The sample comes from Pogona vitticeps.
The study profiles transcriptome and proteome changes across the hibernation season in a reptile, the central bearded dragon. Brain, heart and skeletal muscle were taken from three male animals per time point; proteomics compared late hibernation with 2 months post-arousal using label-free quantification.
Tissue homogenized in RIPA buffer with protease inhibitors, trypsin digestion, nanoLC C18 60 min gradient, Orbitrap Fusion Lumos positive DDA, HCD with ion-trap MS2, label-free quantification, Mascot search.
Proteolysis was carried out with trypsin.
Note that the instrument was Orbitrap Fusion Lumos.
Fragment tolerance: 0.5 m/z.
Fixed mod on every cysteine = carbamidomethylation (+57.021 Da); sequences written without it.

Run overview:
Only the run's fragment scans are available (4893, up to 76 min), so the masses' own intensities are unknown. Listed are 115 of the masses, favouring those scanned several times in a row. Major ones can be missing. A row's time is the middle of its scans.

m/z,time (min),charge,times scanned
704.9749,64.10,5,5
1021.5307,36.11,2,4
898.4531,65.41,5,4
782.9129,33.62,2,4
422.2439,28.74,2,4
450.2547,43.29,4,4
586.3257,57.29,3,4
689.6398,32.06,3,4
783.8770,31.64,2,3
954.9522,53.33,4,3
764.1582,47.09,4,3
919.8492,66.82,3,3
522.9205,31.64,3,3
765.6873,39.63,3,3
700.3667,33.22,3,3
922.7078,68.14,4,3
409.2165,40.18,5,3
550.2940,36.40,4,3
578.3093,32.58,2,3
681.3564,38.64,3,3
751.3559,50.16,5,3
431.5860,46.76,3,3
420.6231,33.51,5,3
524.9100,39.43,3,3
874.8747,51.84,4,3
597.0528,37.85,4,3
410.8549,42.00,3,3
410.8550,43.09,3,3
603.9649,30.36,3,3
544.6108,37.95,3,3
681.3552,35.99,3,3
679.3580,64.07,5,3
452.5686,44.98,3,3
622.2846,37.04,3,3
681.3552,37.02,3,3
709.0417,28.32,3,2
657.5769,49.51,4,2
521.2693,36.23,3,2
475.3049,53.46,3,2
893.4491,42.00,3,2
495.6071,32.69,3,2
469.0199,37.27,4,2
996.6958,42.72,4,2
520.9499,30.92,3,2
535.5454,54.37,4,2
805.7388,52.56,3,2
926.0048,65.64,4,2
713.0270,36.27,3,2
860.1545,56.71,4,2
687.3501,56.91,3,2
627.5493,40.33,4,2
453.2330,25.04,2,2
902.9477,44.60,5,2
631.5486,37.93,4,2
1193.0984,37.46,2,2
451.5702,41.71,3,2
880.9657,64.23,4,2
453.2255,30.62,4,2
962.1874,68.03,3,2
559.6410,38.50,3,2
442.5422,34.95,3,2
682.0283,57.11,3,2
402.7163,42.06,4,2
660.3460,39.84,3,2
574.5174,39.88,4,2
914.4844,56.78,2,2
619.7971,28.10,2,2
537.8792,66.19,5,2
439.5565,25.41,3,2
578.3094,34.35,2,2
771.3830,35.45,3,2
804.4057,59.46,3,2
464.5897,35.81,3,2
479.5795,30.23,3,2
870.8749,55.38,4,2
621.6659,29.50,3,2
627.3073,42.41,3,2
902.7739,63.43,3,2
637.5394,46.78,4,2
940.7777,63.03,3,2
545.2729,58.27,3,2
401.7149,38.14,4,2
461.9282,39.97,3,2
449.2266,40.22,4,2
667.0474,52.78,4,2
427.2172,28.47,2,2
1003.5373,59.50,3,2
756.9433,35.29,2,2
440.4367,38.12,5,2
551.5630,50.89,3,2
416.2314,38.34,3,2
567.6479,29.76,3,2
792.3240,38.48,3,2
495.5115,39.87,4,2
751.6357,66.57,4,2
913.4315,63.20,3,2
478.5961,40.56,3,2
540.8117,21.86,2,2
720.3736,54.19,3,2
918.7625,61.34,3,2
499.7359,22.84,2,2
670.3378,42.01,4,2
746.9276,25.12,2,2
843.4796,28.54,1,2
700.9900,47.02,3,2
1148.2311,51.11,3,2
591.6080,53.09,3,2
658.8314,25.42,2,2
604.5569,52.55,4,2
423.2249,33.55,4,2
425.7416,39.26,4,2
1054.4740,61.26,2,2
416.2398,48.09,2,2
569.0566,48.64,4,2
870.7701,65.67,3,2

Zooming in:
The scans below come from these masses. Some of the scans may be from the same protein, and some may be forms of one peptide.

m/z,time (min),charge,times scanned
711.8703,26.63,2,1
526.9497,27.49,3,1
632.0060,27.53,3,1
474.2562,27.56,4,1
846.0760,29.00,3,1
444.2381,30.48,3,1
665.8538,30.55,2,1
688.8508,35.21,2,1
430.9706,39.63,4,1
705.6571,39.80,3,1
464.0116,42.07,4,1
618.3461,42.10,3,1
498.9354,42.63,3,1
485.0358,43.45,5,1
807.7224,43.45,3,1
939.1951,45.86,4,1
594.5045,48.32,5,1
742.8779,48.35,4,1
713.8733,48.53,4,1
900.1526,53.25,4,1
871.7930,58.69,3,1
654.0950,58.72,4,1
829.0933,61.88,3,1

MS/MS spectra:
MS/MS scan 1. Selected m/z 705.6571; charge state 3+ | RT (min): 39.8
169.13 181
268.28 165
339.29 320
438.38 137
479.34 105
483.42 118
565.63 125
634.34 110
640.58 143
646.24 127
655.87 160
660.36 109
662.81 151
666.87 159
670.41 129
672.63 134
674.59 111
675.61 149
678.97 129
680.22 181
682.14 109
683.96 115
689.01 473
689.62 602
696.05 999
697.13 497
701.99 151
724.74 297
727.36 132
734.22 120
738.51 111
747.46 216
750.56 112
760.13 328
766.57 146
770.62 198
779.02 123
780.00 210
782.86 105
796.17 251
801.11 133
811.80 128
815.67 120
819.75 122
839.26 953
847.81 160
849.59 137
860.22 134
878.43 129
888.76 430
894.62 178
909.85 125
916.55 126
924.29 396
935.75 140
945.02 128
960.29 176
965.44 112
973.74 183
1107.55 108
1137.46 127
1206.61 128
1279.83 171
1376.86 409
Labelled peaks: y(5) at 646.24, y(6) at 747.46, y(7) at 878.43, y(8) at 965.44, y(10) at 1137.46, y(13)²⁺ at 683.96, y(14)²⁺ at 727.36, a(6) at 634.34, y(4) or y(8)²⁺ at 483.42
Matches:
  VKVDGYSGTAGDSMTYHNGR, probability 0.90
From: Tenascin isoform X3 (TNC, A0ABM5F5I1)

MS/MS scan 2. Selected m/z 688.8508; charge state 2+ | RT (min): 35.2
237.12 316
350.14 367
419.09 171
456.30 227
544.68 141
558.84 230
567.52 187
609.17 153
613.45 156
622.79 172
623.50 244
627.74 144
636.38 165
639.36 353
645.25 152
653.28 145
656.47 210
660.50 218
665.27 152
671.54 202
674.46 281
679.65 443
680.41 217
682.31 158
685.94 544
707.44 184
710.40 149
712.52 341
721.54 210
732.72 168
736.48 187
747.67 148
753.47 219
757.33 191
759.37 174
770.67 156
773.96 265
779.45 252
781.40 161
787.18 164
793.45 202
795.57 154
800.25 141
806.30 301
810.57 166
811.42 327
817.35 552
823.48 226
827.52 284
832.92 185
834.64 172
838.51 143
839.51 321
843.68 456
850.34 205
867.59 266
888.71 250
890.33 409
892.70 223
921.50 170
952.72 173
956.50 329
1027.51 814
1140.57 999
Labelled peaks: y(4) at 456.30, y(7) at 712.52, y(8) at 827.52, y(9) at 956.50, y(10) at 1027.51, y(11) at 1140.57, y(12)²⁺ at 639.36, b(2) at 237.12, b(3) at 350.14, b(6) at 665.27, b(8) at 793.45, b(9) at 921.50, precursor-H2O²⁺ at 679.65
Matches:
  VHLAEDGAQPPSR, probability 0.99
From: Microtubule-associated protein 6 (MAP6, A0A6J0V473)

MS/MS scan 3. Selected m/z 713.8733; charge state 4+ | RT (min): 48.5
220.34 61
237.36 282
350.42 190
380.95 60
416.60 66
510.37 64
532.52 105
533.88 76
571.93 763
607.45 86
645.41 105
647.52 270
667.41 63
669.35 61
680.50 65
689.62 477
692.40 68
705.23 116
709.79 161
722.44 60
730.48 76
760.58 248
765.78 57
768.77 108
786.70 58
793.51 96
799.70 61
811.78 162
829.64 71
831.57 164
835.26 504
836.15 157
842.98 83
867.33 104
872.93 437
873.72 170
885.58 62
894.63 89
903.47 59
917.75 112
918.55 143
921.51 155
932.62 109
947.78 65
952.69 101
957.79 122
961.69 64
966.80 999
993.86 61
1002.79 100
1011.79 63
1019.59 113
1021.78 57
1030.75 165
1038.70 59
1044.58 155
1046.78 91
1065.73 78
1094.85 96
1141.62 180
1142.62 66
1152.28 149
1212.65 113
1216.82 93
Relative to scan 2, this peptide measures about 1475.78 Da heavier. The peaks in common include scan 2's b(2), b(3), b(8) and b(9).
Labelled peaks: y(5) at 532.52, y(6) at 647.52, y(7) at 760.58, y(7)²⁺ at 380.95, y(8) at 831.57, y(8)²⁺ at 416.60, y(9) at 932.62, y(10) at 1019.59, y(19)²⁺ at 966.80, y(20)²⁺ at 1030.75, y(24)²⁺ at 1216.82, y(24)³⁺ at 811.78, y(25)³⁺ at 835.26, y(26)³⁺ at 872.93, b(2) at 237.36, b(3) at 350.42, b(7) at 722.44, b(8) at 793.51, b(9) at 921.51, b(18)²⁺ at 917.75, b(20)²⁺ at 1011.79, y(19)-H2O²⁺ at 957.79, y(20)-H2O²⁺ at 1021.78, b(9)-H2O at 903.47, y(23)³⁺ or b(23)-H2O³⁺ at 768.77, b(20)-H2O²⁺ or y(10)-NH3 at 1002.79, y(22)²⁺ or b(22)-H2O²⁺ at 1094.85, y(23)²⁺ or b(23)-H2O²⁺ at 1152.28, precursor-H2O⁴⁺ at 709.79
Matches:
  VHLAEDGAQPPSRLAAGYSTALDTAKGR, probability 0.99
From: Microtubule-associated protein 6 (MAP6, A0A6J0V473)

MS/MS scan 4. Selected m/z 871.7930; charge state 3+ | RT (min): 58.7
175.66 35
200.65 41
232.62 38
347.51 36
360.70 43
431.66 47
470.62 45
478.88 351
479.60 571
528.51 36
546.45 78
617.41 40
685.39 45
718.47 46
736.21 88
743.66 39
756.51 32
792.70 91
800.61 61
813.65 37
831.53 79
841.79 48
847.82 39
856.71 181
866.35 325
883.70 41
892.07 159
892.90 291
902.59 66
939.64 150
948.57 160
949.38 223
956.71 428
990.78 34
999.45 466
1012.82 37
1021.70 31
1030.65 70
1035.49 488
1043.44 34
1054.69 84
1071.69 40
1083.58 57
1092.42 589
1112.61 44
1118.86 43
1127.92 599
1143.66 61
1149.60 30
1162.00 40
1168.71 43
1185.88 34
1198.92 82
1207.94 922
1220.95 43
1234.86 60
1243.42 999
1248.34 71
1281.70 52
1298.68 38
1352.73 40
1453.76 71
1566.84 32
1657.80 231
Labelled peaks: y(8) at 956.71, y(8)²⁺ at 478.88, y(9) at 1071.69, y(13)²⁺ at 736.21, y(14)²⁺ at 792.70, y(15)²⁺ at 856.71, y(16)²⁺ at 892.07, y(17)²⁺ at 948.57, y(18)²⁺ at 999.45, y(20)²⁺ at 1092.42, y(21)²⁺ at 1127.92, y(22)²⁺ at 1207.94, y(23)²⁺ at 1243.42, b(5) at 546.45, b(6) at 617.41, b(7) at 718.47, b(8) at 831.53, b(9) at 902.59, b(10) at 1030.65, b(11) at 1143.66, b(16) at 1657.80, y(9)-NH3 at 1054.69, y(11)-NH3 at 1281.70, y(21)-H2O²⁺ at 1118.86, y(22)-H2O²⁺ at 1198.92, b(8)-H2O at 813.65, y(8)-NH3 or y(17)-H2O²⁺ at 939.64
Matches:
  KACADATLAQITANIDPVGRIQMR, probability 0.99
From: Guanine nucleotide-binding protein G(I)/G(S)/G(T) subunit beta-1 (GNB1, A0ABM5EKQ1)

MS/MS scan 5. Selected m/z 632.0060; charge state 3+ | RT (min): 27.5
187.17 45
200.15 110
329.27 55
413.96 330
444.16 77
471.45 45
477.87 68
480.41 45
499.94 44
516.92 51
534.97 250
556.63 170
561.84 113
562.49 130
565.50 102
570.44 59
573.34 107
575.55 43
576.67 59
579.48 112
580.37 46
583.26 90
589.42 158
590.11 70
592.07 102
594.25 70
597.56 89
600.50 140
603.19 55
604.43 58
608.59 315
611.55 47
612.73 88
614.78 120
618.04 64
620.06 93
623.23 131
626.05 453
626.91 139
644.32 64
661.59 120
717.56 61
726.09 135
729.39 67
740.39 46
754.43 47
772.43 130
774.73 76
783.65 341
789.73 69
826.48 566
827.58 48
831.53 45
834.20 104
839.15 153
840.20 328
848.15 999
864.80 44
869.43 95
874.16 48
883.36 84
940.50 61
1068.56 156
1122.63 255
Labelled peaks: y(4) at 471.45, y(5) at 600.50, y(6) at 729.39, y(7) at 826.48, y(7)²⁺ at 413.96, y(8)²⁺ at 477.87, y(10) at 1122.63, y(10)²⁺ at 561.84, y(12)²⁺ at 661.59, y(13)²⁺ at 726.09, y(14)²⁺ at 783.65, y(15)²⁺ at 848.15, y(16)³⁺ at 608.59, b(2) at 200.15, b(3) at 329.27, b(4) at 444.16, b(5) at 573.34, b(6) at 644.32, b(7) at 772.43, b(8) at 869.43, b(9) at 940.50, b(10) at 1068.56, b(10)²⁺ at 534.97, y(15)-H2O²⁺ at 839.15, b(7)-H2O at 754.43, b(11)²⁺ or y(5)-NH3 at 583.26, y(7) M+1 at 827.58
Matches:
  AKEDEAKPAKPEEARPK, probability 0.99
From: Microtubule-associated protein 6 (MAP6, A0A6J0V473)

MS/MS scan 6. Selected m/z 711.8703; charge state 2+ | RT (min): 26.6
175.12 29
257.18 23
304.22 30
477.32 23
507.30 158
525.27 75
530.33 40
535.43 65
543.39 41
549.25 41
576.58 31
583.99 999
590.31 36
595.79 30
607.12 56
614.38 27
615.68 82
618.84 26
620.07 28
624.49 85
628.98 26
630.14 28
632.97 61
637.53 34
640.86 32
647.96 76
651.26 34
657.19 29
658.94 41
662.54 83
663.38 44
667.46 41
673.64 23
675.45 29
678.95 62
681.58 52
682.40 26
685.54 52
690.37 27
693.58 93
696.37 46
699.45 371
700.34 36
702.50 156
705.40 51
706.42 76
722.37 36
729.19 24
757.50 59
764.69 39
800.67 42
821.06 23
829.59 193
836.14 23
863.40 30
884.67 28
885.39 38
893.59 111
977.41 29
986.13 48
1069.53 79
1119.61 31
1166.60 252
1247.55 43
Labelled peaks: y(1) at 175.12, y(2) at 304.22, y(4) at 530.33, y(9) at 1069.53, y(10) at 1166.60, y(10)²⁺ at 583.99, b(2) at 257.18, b(8) at 893.59, b(10) at 1119.61, precursor-H2O²⁺ at 702.50
Matches:
  KKPPQGQEPEER, probability 0.99
From: Microtubule-associated protein 6 (MAP6, A0A6J0V473)

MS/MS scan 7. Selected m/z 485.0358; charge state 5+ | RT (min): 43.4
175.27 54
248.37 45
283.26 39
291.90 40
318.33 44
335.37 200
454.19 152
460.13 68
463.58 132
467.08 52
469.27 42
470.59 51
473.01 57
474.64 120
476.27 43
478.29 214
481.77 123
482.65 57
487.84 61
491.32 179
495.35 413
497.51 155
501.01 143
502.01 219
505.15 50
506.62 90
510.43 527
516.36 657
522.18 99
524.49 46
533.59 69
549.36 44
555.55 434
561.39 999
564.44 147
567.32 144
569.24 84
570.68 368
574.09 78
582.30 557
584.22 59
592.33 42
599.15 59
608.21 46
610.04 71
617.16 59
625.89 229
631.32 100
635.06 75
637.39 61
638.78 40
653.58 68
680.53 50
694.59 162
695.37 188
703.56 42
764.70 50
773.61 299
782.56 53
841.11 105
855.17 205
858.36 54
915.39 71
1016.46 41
Labelled peaks: y(1) at 175.27, y(2) at 335.37, y(3) at 495.35, y(3)²⁺ at 248.37, y(4) at 582.30, y(4)²⁺ at 291.90, y(5) at 695.37, y(6) at 858.36, y(7) at 915.39, y(8) at 1016.46, b(12)²⁺ at 635.06, b(13)²⁺ at 703.56, b(15)²⁺ at 782.56, b(15)³⁺ at 522.18, y(3)-NH3 at 478.29, y(4)-H2O at 564.44, b(3)-H2O at 283.26, b(12)-H2O²⁺ at 625.89, b(13)-H2O²⁺ at 694.59, b(15)-H2O²⁺ at 773.61, b(16)-H2O²⁺ at 855.17, b(10)²⁺ or b(16)-H2O³⁺ at 570.68, precursor-H2O⁵⁺ at 481.77
Matches:
  EGNVRVSRELAGHTGYLSCCR, probability 0.99
From: Guanine nucleotide-binding protein G(I)/G(S)/G(T) subunit beta-1 (GNB1, A0ABM5EKQ1)

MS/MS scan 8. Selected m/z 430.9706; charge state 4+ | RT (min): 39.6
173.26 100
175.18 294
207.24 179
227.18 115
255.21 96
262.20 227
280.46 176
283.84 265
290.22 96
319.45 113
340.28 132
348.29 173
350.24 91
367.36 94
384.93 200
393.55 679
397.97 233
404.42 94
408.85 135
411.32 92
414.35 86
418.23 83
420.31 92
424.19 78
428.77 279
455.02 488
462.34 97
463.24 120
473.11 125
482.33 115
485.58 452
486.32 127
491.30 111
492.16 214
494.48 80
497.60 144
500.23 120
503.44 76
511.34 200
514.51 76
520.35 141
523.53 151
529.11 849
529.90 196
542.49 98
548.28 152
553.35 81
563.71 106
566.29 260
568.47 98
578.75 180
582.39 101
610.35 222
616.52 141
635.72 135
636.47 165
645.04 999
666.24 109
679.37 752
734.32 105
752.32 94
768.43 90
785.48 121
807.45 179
Labelled peaks: y(1) at 175.18, y(6) at 785.48, y(6)²⁺ at 393.55, y(7)²⁺ at 428.77, y(8)²⁺ at 485.58, y(9)²⁺ at 529.11, b(3) at 350.24, b(5) at 566.29, b(5)²⁺ at 283.84, b(7) at 752.32
Matches:
  PDHTDVSLAPEERVR, probability 0.99
From: STAM-binding protein (STAMBP, A0A6J0SPN8)

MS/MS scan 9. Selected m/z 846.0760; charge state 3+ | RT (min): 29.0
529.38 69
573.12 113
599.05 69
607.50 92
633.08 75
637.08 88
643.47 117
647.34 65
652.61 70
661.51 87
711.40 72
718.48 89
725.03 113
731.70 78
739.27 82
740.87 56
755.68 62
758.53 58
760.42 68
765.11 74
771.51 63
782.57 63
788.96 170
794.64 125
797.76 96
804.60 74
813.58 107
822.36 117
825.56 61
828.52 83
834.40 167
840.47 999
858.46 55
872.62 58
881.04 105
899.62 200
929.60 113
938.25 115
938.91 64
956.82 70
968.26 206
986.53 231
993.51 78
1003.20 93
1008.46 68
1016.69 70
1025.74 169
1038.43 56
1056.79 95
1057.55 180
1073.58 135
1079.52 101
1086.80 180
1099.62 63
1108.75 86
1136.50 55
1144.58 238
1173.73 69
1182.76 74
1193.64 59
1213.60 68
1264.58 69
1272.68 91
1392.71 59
Labelled peaks: y(7) at 643.47, y(8) at 771.51, y(9) at 872.62, y(10) at 929.60, y(11) at 986.53, y(12) at 1057.55, y(13) at 1144.58, y(15) at 1272.68, y(15)²⁺ at 637.08, y(19)²⁺ at 765.11, y(22)²⁺ at 899.62, y(23)²⁺ at 968.26, y(24)²⁺ at 1025.74, y(28)²⁺ at 1182.76, y(28)³⁺ at 788.96, b(8) at 739.27, b(11) at 1008.46, b(12) at 1079.52, b(13) at 1136.50, b(14) at 1193.64, b(15) at 1264.58, b(16)²⁺ at 661.51, b(17) at 1392.71, b(20)²⁺ at 804.60, b(27)²⁺ at 1108.75, b(9)-H2O at 822.36, b(27)-H2O²⁺ at 1099.62
Matches:
  ATSGAVDHTPAAGGAGASAGGTKGGHASSK, probability 0.99
From: Microtubule-associated protein 6 (MAP6, A0A6J0V473)

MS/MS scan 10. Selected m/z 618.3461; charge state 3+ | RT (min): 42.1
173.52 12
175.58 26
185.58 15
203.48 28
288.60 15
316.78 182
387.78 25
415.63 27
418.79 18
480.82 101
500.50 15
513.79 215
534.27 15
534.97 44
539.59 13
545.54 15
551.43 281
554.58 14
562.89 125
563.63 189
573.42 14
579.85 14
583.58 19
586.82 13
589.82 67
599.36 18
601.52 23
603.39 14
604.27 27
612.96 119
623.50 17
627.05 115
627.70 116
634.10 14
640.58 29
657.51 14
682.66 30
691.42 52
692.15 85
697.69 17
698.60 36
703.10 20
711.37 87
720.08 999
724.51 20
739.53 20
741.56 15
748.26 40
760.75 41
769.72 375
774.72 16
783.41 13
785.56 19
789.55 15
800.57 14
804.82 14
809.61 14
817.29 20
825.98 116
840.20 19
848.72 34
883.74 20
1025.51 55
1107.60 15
Labelled peaks: y(5) at 640.58, y(10)²⁺ at 562.89, y(11)²⁺ at 627.05, y(12)²⁺ at 691.42, y(13)²⁺ at 720.08, y(14)²⁺ at 769.72, y(14)³⁺ at 513.79, y(15)²⁺ at 825.98, y(15)³⁺ at 551.43, b(6) at 601.52, y(6)-NH3 at 724.51
Matches:
  SDLVGEKGPTQTPVRLR, probability 0.99
From: SURF1-like protein (SURF1, A0A6J0TUF1)

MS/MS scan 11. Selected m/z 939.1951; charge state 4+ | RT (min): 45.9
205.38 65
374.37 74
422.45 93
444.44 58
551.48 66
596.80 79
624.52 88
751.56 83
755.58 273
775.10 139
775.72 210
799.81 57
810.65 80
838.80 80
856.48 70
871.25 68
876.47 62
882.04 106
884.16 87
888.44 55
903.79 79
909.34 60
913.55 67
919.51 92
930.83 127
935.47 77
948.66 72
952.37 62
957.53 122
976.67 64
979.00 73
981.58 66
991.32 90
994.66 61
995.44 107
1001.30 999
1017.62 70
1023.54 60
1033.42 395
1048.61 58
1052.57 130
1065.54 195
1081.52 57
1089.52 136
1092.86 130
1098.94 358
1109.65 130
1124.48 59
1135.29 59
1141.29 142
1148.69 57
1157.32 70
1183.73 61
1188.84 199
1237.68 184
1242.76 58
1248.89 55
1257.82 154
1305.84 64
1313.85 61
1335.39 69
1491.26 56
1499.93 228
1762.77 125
Labelled peaks: y(2) at 205.38, y(7) at 755.58, b(3) at 374.37, b(5) at 624.52, b(7) at 810.65, b(10) at 981.58, b(11) at 1052.57, b(12) at 1109.65, b(13) at 1237.68, b(21)²⁺ at 976.67, b(32)³⁺ at 1065.54, b(34)³⁺ at 1141.29, y(4)-H2O at 444.44, b(30)-H2O²⁺ at 1491.26
Matches:
  LMELHGEGGGAGKPSGDETGAKVERADGYEPPVQESV, probability 0.90
From: Small ribosomal subunit protein eS1 (RPS3A, A0A6J0SKS3)

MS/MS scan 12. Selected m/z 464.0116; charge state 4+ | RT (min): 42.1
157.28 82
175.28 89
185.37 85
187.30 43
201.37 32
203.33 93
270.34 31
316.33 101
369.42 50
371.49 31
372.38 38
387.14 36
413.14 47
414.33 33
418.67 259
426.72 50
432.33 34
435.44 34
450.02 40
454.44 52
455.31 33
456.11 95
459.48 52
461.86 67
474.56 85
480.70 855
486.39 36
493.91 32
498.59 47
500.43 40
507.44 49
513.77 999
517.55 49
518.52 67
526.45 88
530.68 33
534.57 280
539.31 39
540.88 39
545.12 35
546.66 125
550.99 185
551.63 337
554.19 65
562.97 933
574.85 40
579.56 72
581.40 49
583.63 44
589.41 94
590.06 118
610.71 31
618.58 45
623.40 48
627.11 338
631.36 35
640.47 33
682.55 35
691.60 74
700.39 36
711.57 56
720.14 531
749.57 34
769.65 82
Same neutral mass as scan 10, in a different charge state and at about the same time. The peaks in common include that scan's y(5), y(10)²⁺, y(11)²⁺, y(12)²⁺, y(13)²⁺, y(14)²⁺ and y(14)³⁺.
Labelled peaks: y(1) at 175.28, y(5) at 640.47, y(9)²⁺ at 534.57, y(10)²⁺ at 562.97, y(11)²⁺ at 627.11, y(11)³⁺ at 418.67, y(12)²⁺ at 691.60, y(13)²⁺ at 720.14, y(13)³⁺ at 480.70, y(14)²⁺ at 769.65, y(14)³⁺ at 513.77, b(2) at 203.33, b(3) at 316.33, y(1)-H2O at 157.28, y(4)-NH3 at 526.45
Matches:
  SDLVGEKGPTQTPVRLR, probability 0.99
From: SURF1-like protein (SURF1, A0A6J0TUF1)

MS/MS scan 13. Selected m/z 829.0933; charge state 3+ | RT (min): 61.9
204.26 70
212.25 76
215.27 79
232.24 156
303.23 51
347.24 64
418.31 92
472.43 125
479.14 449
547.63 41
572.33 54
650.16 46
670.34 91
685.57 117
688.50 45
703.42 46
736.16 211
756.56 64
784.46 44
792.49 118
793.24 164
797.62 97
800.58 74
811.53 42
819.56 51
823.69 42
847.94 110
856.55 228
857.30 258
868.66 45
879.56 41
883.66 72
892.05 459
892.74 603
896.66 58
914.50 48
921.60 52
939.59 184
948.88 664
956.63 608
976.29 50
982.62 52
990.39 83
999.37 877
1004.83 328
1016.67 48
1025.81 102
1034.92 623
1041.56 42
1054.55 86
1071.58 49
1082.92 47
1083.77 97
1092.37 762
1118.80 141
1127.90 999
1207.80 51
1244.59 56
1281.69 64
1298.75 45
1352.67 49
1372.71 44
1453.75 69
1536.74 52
Against scan 4, the neutral mass is about 128.10 Da lighter. Recurring here: scan 4's y(13)²⁺, y(14)²⁺, y(15)²⁺, y(17)²⁺, y(18)²⁺, y(20)²⁺, y(21)²⁺ and y(22)²⁺. Shifted by that mass: scan 4's b(5) to 418.31 (b(4) here).
Labelled peaks: y(8) at 956.63, y(8)²⁺ at 479.14, y(9) at 1071.58, y(11) at 1298.75, y(11)²⁺ at 650.16, y(13)²⁺ at 736.16, y(14)²⁺ at 792.49, y(15)²⁺ at 856.55, y(17)²⁺ at 948.88, y(18)²⁺ at 999.37, y(19)²⁺ at 1034.92, y(20)²⁺ at 1092.37, y(21)²⁺ at 1127.90, y(22)²⁺ at 1207.80, b(2) at 232.24, b(3) at 303.23, b(4) at 418.31, y(9)-NH3 at 1054.55, y(18)-H2O²⁺ at 990.39, y(19)-H2O²⁺ at 1025.81, y(21)-H2O²⁺ at 1118.80, b(6)-H2O at 572.33, a(2) at 204.26, y(15)-H2O²⁺ or y(15)-NH3²⁺ at 847.94, b(18)²⁺ or y(16)²⁺ at 892.05, y(8)-NH3 or y(17)-H2O²⁺ at 939.59
Matches:
  ACADATLAQITANIDPVGRIQMR, probability 0.99
From: Guanine nucleotide-binding protein G(I)/G(S)/G(T) subunit beta-1 (GNB1, A0ABM5EKQ1)

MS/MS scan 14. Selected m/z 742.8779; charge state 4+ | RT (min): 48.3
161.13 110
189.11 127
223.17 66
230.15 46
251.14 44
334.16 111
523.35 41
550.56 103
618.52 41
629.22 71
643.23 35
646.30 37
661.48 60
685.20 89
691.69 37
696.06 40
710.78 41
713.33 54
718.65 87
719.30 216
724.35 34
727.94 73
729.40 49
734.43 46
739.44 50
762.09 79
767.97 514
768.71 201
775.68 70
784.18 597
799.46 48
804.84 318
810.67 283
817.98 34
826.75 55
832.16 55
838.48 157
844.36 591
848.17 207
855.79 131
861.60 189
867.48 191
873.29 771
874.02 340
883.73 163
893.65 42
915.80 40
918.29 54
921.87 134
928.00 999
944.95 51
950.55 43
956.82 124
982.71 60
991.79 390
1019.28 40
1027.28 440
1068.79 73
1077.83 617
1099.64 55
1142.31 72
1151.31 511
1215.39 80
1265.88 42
Labelled peaks: y(8) at 1099.64, y(8)²⁺ at 550.56, y(13)²⁺ at 784.18, y(14)²⁺ at 848.17, y(15)²⁺ at 883.73, y(17)²⁺ at 991.79, y(18)²⁺ at 1027.28, y(18)³⁺ at 685.20, y(19)²⁺ at 1077.83, y(20)²⁺ at 1151.31, y(20)³⁺ at 767.97, y(21)²⁺ at 1215.39, y(21)³⁺ at 810.67, y(22)²⁺ at 1265.88, y(22)³⁺ at 844.36, y(23)³⁺ at 873.29, y(25)³⁺ at 956.82, b(2) at 189.11, b(3)-H2O at 334.16, a(2) at 161.13, y(23)-H2O³⁺ or y(23)-NH3³⁺ at 867.48, y(24)-H2O³⁺ or y(24)-NH3³⁺ at 921.87
Matches:
  TSYSTQFTAESAKPALADNKFLEHRR, probability 0.99
From: Microtubule-associated protein 6 (MAP6, A0A6J0V473)

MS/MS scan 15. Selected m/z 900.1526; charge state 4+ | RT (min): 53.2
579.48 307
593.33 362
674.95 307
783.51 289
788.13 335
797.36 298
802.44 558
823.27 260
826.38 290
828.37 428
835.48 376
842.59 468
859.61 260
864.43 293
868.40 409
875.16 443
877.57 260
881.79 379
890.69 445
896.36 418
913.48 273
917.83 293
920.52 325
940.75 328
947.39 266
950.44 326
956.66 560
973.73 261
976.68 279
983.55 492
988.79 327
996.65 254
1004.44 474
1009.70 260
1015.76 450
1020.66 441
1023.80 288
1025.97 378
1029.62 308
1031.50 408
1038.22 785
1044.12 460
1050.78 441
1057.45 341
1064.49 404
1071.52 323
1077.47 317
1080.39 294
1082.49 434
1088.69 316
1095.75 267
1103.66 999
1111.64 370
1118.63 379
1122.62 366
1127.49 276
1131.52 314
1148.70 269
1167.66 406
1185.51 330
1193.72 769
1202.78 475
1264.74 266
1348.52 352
Labelled peaks: y(11) at 1193.72, y(12) at 1264.74, y(19)²⁺ at 1077.47, b(7) at 947.39, b(9) at 1185.51, b(9)²⁺ at 593.33, b(10) at 1348.52, b(10)²⁺ at 674.95, b(15)²⁺ at 956.66, b(16)²⁺ at 1038.22, b(17)²⁺ at 1103.66, b(18)²⁺ at 1167.66
Matches:
  NNEHYECTHYPSHLEYMKAPDAMEKAVYLG, probability 0.99
From: Catechol O-methyltransferase (COMT, A0A6J0UPE0)

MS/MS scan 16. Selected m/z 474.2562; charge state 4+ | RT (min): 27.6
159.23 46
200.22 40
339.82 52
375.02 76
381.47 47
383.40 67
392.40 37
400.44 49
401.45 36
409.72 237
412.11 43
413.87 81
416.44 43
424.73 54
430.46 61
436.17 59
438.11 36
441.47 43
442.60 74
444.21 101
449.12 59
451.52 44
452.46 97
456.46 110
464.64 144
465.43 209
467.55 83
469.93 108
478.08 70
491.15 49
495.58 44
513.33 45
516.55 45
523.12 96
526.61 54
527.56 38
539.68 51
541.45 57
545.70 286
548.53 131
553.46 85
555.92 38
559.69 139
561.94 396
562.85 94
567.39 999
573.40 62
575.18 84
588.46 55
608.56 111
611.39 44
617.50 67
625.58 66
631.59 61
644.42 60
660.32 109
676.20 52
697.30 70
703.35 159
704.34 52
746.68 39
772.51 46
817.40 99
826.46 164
Same neutral mass as scan 5, in a different charge state and at about the same time. Recurring here: scan 5's b(4), b(5), b(6), b(7), y(7), y(7)²⁺, y(10)²⁺ and y(16)³⁺.
Labelled peaks: y(7) at 826.46, y(7)²⁺ at 413.87, y(9)²⁺ at 513.33, y(10)²⁺ at 561.94, y(16)³⁺ at 608.56, b(2) at 200.22, b(4) at 444.21, b(5) at 573.40, b(6) at 644.42, b(7) at 772.51, b(13)-H2O²⁺ at 703.35, b(15)-NH3²⁺ or b(15)-H2O²⁺ at 817.40, precursor-H2O⁴⁺ at 469.93
Matches:
  AKEDEAKPAKPEEARPK, probability 0.99
From: Microtubule-associated protein 6 (MAP6, A0A6J0V473)

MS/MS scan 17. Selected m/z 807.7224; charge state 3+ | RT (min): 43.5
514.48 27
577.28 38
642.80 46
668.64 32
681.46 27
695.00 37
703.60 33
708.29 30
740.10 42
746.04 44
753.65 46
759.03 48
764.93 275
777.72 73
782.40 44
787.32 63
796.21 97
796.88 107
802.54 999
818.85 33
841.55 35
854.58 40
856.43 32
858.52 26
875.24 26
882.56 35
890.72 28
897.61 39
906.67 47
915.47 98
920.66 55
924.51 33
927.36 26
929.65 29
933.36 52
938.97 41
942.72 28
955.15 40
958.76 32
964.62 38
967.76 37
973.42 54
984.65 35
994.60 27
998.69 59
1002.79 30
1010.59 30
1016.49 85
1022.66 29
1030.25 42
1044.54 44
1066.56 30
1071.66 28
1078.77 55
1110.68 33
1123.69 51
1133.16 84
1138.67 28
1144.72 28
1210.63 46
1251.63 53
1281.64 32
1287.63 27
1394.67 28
The same neutral mass as scan 7, at another charge and at about the same time. Recurring here: scan 7's y(6), y(7) and y(8).
Labelled peaks: y(6) at 858.52, y(7) at 915.47, y(8) at 1016.49, y(10) at 1210.63, y(11) at 1281.64, y(12) at 1394.67, y(20)³⁺ at 764.93, b(17)²⁺ at 920.66, b(9)-NH3 at 1010.59
Matches:
  EGNVRVSRELAGHTGYLSCCR, probability 0.99
From: Guanine nucleotide-binding protein G(I)/G(S)/G(T) subunit beta-1 (GNB1, A0ABM5EKQ1)

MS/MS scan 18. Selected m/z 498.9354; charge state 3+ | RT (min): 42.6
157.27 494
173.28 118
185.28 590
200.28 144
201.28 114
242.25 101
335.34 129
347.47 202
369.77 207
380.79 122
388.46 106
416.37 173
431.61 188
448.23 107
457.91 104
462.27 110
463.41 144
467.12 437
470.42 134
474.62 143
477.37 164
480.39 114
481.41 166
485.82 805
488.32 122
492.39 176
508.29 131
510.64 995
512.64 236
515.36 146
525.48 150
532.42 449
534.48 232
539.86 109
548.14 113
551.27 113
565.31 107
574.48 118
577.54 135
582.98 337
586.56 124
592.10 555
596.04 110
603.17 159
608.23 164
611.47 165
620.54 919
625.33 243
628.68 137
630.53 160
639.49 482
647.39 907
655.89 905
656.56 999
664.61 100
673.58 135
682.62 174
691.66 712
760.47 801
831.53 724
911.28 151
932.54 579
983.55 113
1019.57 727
Against scan 3, this peptide measures about 1357.68 Da lighter. Shared peaks include that scan's y(5), y(6), y(7), y(7)²⁺, y(8), y(9) and y(10).
Labelled peaks: y(5) at 532.42, y(6) at 647.39, y(7) at 760.47, y(7)²⁺ at 380.79, y(8) at 831.53, y(9) at 932.54, y(9)²⁺ at 467.12, y(10) at 1019.57, y(10)²⁺ at 510.64, y(11)²⁺ at 592.10, y(12)²⁺ at 620.54, y(13)²⁺ at 655.89, y(14)²⁺ at 691.66, b(2) at 185.28, y(5)-NH3 at 515.36
Matches:
  LAAGYSTALDTAKGR, probability 0.99
From: Microtubule-associated protein 6 (MAP6, A0A6J0V473)

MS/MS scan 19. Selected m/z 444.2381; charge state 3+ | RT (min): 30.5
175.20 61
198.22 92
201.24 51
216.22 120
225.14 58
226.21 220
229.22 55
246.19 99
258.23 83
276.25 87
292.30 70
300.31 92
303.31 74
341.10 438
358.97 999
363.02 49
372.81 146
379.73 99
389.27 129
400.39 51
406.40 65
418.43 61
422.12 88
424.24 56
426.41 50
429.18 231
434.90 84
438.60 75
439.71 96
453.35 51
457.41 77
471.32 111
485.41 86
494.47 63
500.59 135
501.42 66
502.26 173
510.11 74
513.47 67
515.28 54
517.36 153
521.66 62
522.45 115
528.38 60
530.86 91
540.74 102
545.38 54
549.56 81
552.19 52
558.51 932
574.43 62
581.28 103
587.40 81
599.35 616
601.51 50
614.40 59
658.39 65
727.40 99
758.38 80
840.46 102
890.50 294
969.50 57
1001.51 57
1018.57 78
Labelled peaks: y(2) at 276.25, y(4) at 502.26, y(5) at 599.35, y(5)²⁺ at 300.31, y(6) at 727.40, y(7) at 890.50, y(8) at 1018.57, y(9)²⁺ at 558.51, y(9)³⁺ at 372.81, b(2) at 216.22, b(9)²⁺ at 528.38, y(2)-H2O at 258.23, y(5)-H2O at 581.28, y(8)-NH3 at 1001.51, y(9)-H2O²⁺ at 549.56, b(2)-H2O at 198.22, b(4)-NH3 at 424.24
Matches:
  SKPQYKPPEEK, probability 0.99
From: Microtubule-associated protein 6 (MAP6, A0A6J0V473)

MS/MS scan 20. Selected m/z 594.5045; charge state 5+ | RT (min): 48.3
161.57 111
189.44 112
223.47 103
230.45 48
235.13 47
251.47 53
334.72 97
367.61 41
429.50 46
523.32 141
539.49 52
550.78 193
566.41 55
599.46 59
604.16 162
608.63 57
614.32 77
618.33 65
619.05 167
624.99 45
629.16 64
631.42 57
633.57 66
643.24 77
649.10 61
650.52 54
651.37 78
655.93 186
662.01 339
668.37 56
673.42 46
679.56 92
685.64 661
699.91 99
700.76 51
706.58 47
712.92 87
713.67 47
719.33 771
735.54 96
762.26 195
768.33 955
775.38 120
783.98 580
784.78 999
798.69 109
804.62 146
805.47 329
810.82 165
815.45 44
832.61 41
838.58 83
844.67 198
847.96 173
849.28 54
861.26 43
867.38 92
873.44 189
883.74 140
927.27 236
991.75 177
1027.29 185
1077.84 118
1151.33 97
The same neutral mass as scan 14, at another charge and at about the same time. Recurring here: scan 14's y(14)²⁺, y(15)²⁺, y(17)²⁺, y(18)²⁺, y(19)²⁺, y(20)²⁺, y(21)³⁺ and y(23)³⁺.
Labelled peaks: y(6)²⁺ at 429.50, y(10)²⁺ at 643.24, y(11)²⁺ at 699.91, y(12)²⁺ at 735.54, y(13)²⁺ at 783.98, y(14)²⁺ at 847.96, y(15)²⁺ at 883.74, y(16)²⁺ at 927.27, y(17)²⁺ at 991.75, y(18)²⁺ at 1027.29, y(19)²⁺ at 1077.84, y(20)²⁺ at 1151.33, y(21)³⁺ at 810.82, y(23)³⁺ at 873.44, b(6) at 668.37, b(6)²⁺ at 334.72, b(7) at 815.45, b(6)-NH3 at 651.37
Matches:
  TSYSTQFTAESAKPALADNKFLEHRR, probability 0.99
From: Microtubule-associated protein 6 (MAP6, A0A6J0V473)

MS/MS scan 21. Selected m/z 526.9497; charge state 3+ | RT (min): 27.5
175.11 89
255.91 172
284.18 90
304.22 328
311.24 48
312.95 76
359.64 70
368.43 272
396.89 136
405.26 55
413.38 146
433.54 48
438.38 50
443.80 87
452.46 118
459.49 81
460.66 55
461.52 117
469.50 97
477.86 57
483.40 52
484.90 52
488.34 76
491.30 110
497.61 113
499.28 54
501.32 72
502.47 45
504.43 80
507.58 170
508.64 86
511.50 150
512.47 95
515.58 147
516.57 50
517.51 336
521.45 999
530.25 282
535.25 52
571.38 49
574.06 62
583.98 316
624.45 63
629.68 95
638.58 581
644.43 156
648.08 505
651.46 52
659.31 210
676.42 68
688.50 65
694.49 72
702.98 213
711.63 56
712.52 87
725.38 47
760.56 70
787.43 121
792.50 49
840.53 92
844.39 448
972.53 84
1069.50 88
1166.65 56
Against scan 6, the neutral mass is about 156.10 Da heavier. The peaks in common include that scan's y(1), y(2), y(4), y(9), y(10) and y(10)²⁺. Moved by the same mass: that scan's b(2) to 413.38 (b(3) here).
Labelled peaks: y(1) at 175.11, y(2) at 304.22, y(4) at 530.25, y(5) at 659.31, y(6) at 787.43, y(7) at 844.39, y(8) at 972.53, y(9) at 1069.50, y(9)²⁺ at 535.25, y(10) at 1166.65, y(10)²⁺ at 583.98, y(11)²⁺ at 648.08, b(3) at 413.38, b(4)²⁺ at 255.91, b(6)²⁺ at 368.43, b(7) at 792.50, b(7)²⁺ at 396.89, b(10)²⁺ at 574.06, b(11)²⁺ at 638.58, y(8)-H2O²⁺ at 477.86, b(12)²⁺ or y(12)-H2O²⁺ at 702.98
Matches:
  RKKPPQGQEPEER, probability 0.99
From: Microtubule-associated protein 6 (MAP6, A0A6J0V473)

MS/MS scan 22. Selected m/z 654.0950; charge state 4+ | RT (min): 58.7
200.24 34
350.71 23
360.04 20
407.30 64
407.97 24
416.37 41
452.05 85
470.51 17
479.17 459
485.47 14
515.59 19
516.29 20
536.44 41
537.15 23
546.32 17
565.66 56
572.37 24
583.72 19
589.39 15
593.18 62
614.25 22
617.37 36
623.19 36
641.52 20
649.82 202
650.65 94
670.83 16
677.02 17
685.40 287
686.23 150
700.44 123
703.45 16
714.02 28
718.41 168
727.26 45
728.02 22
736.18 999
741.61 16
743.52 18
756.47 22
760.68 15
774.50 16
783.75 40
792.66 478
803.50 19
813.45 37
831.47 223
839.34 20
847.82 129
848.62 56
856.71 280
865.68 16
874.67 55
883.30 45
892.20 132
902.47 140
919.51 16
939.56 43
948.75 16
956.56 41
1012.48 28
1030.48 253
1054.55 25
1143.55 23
Same neutral mass as scan 4, at another charge and at about the same time. The peaks in common include that scan's b(10), b(11), y(8), y(8)²⁺, y(13)²⁺, y(14)²⁺, y(15)²⁺ and y(16)²⁺.
Labelled peaks: y(8) at 956.56, y(8)²⁺ at 479.17, y(9)²⁺ at 536.44, y(13)²⁺ at 736.18, y(14)²⁺ at 792.66, y(15)²⁺ at 856.71, y(16)²⁺ at 892.20, b(2) at 200.24, b(6) at 617.37, b(7) at 718.41, b(8) at 831.47, b(9) at 902.47, b(9)²⁺ at 452.05, b(10) at 1030.48, b(11) at 1143.55, b(11)²⁺ at 572.37, y(9)-NH3 at 1054.55, b(7)-H2O at 700.44, b(8)-H2O at 813.45, b(10)-H2O at 1012.48, y(12)²⁺ or y(5)-H2O at 685.40, y(15)-H2O²⁺ or y(15)-NH3²⁺ at 847.82
Matches:
  KACADATLAQITANIDPVGRIQMR, probability 0.99
From: Guanine nucleotide-binding protein G(I)/G(S)/G(T) subunit beta-1 (GNB1, A0ABM5EKQ1)

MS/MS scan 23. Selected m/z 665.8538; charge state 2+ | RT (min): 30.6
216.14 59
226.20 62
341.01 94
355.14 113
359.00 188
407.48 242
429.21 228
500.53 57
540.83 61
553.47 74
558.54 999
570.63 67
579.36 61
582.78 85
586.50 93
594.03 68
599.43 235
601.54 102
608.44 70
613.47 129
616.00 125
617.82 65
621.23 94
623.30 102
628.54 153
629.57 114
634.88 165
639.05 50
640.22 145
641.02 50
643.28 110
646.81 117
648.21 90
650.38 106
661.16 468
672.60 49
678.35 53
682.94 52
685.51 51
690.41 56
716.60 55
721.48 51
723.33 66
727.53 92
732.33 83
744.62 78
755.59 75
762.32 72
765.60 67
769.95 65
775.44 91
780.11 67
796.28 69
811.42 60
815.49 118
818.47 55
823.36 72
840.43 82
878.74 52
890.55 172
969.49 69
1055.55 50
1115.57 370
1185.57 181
The same neutral mass as scan 19, at another charge and at about the same time. Recurring here: that scan's b(2), y(5), y(6), y(7) and y(9)²⁺.
Labelled peaks: y(5) at 599.43, y(6) at 727.53, y(7) at 890.55, y(9) at 1115.57, y(9)²⁺ at 558.54, b(2) at 216.14, b(6) at 732.33, b(9) at 1055.55, y(10)-H2O²⁺ at 613.47, b(5)-H2O at 586.50, b(7)-H2O at 811.42
Matches:
  SKPQYKPPEEK, probability 0.99
From: Microtubule-associated protein 6 (MAP6, A0A6J0V473)

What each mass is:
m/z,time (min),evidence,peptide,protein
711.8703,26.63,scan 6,KKPPQGQEPEER,MAP6
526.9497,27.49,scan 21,RKKPPQGQEPEER,MAP6
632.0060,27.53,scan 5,AKEDEAKPAKPEEARPK,MAP6
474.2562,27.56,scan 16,AKEDEAKPAKPEEARPK,MAP6
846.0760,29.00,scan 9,ATSGAVDHTPAAGGAGASAGGTKGGHASSK,MAP6
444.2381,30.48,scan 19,SKPQYKPPEEK,MAP6
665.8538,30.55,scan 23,SKPQYKPPEEK,MAP6
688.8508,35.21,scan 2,VHLAEDGAQPPSR,MAP6
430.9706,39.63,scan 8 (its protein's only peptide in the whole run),PDHTDVSLAPEERVR,STAMBP (rests on one peptide)
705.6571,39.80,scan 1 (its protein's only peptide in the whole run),VKVDGYSGTAGDSMTYHNGR,TNC (rests on one peptide)
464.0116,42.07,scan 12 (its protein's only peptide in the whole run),SDLVGEKGPTQTPVRLR,SURF1 (rests on one peptide)
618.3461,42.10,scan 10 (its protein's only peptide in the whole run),SDLVGEKGPTQTPVRLR,SURF1 (rests on one peptide)
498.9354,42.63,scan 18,LAAGYSTALDTAKGR,MAP6
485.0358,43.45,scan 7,EGNVRVSRELAGHTGYLSCCR,GNB1
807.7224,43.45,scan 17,EGNVRVSRELAGHTGYLSCCR,GNB1
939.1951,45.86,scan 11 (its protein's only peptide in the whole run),LMELHGEGGGAGKPSGDETGAKVERADGYEPPVQESV,RPS3A (rests on one peptide)
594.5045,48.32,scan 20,TSYSTQFTAESAKPALADNKFLEHRR,MAP6
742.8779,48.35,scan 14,TSYSTQFTAESAKPALADNKFLEHRR,MAP6
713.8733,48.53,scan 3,VHLAEDGAQPPSRLAAGYSTALDTAKGR,MAP6
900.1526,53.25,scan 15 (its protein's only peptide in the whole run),NNEHYECTHYPSHLEYMKAPDAMEKAVYLG,COMT (rests on one peptide)
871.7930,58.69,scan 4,KACADATLAQITANIDPVGRIQMR,GNB1
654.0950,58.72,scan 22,KACADATLAQITANIDPVGRIQMR,GNB1
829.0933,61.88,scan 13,ACADATLAQITANIDPVGRIQMR,GNB1

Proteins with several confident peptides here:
- Scans 2, 3, 5, 6, 9, 14, 16, 18, 19, 20, 21 and 23: 9 peptides of Microtubule-associated protein 6 (MAP6, A0A6J0V473). These scans cover residues 81-110, 197-226, 232-259, 300-310 and 315-340 of its 465 residues.
- Scans 4, 7, 13, 17 and 22: 3 peptides of Guanine nucleotide-binding protein G(I)/G(S)/G(T) subunit beta-1 (GNB1, A0ABM5EKQ1). These scans cover residues 23-46 and 130-150 of its 340 residues.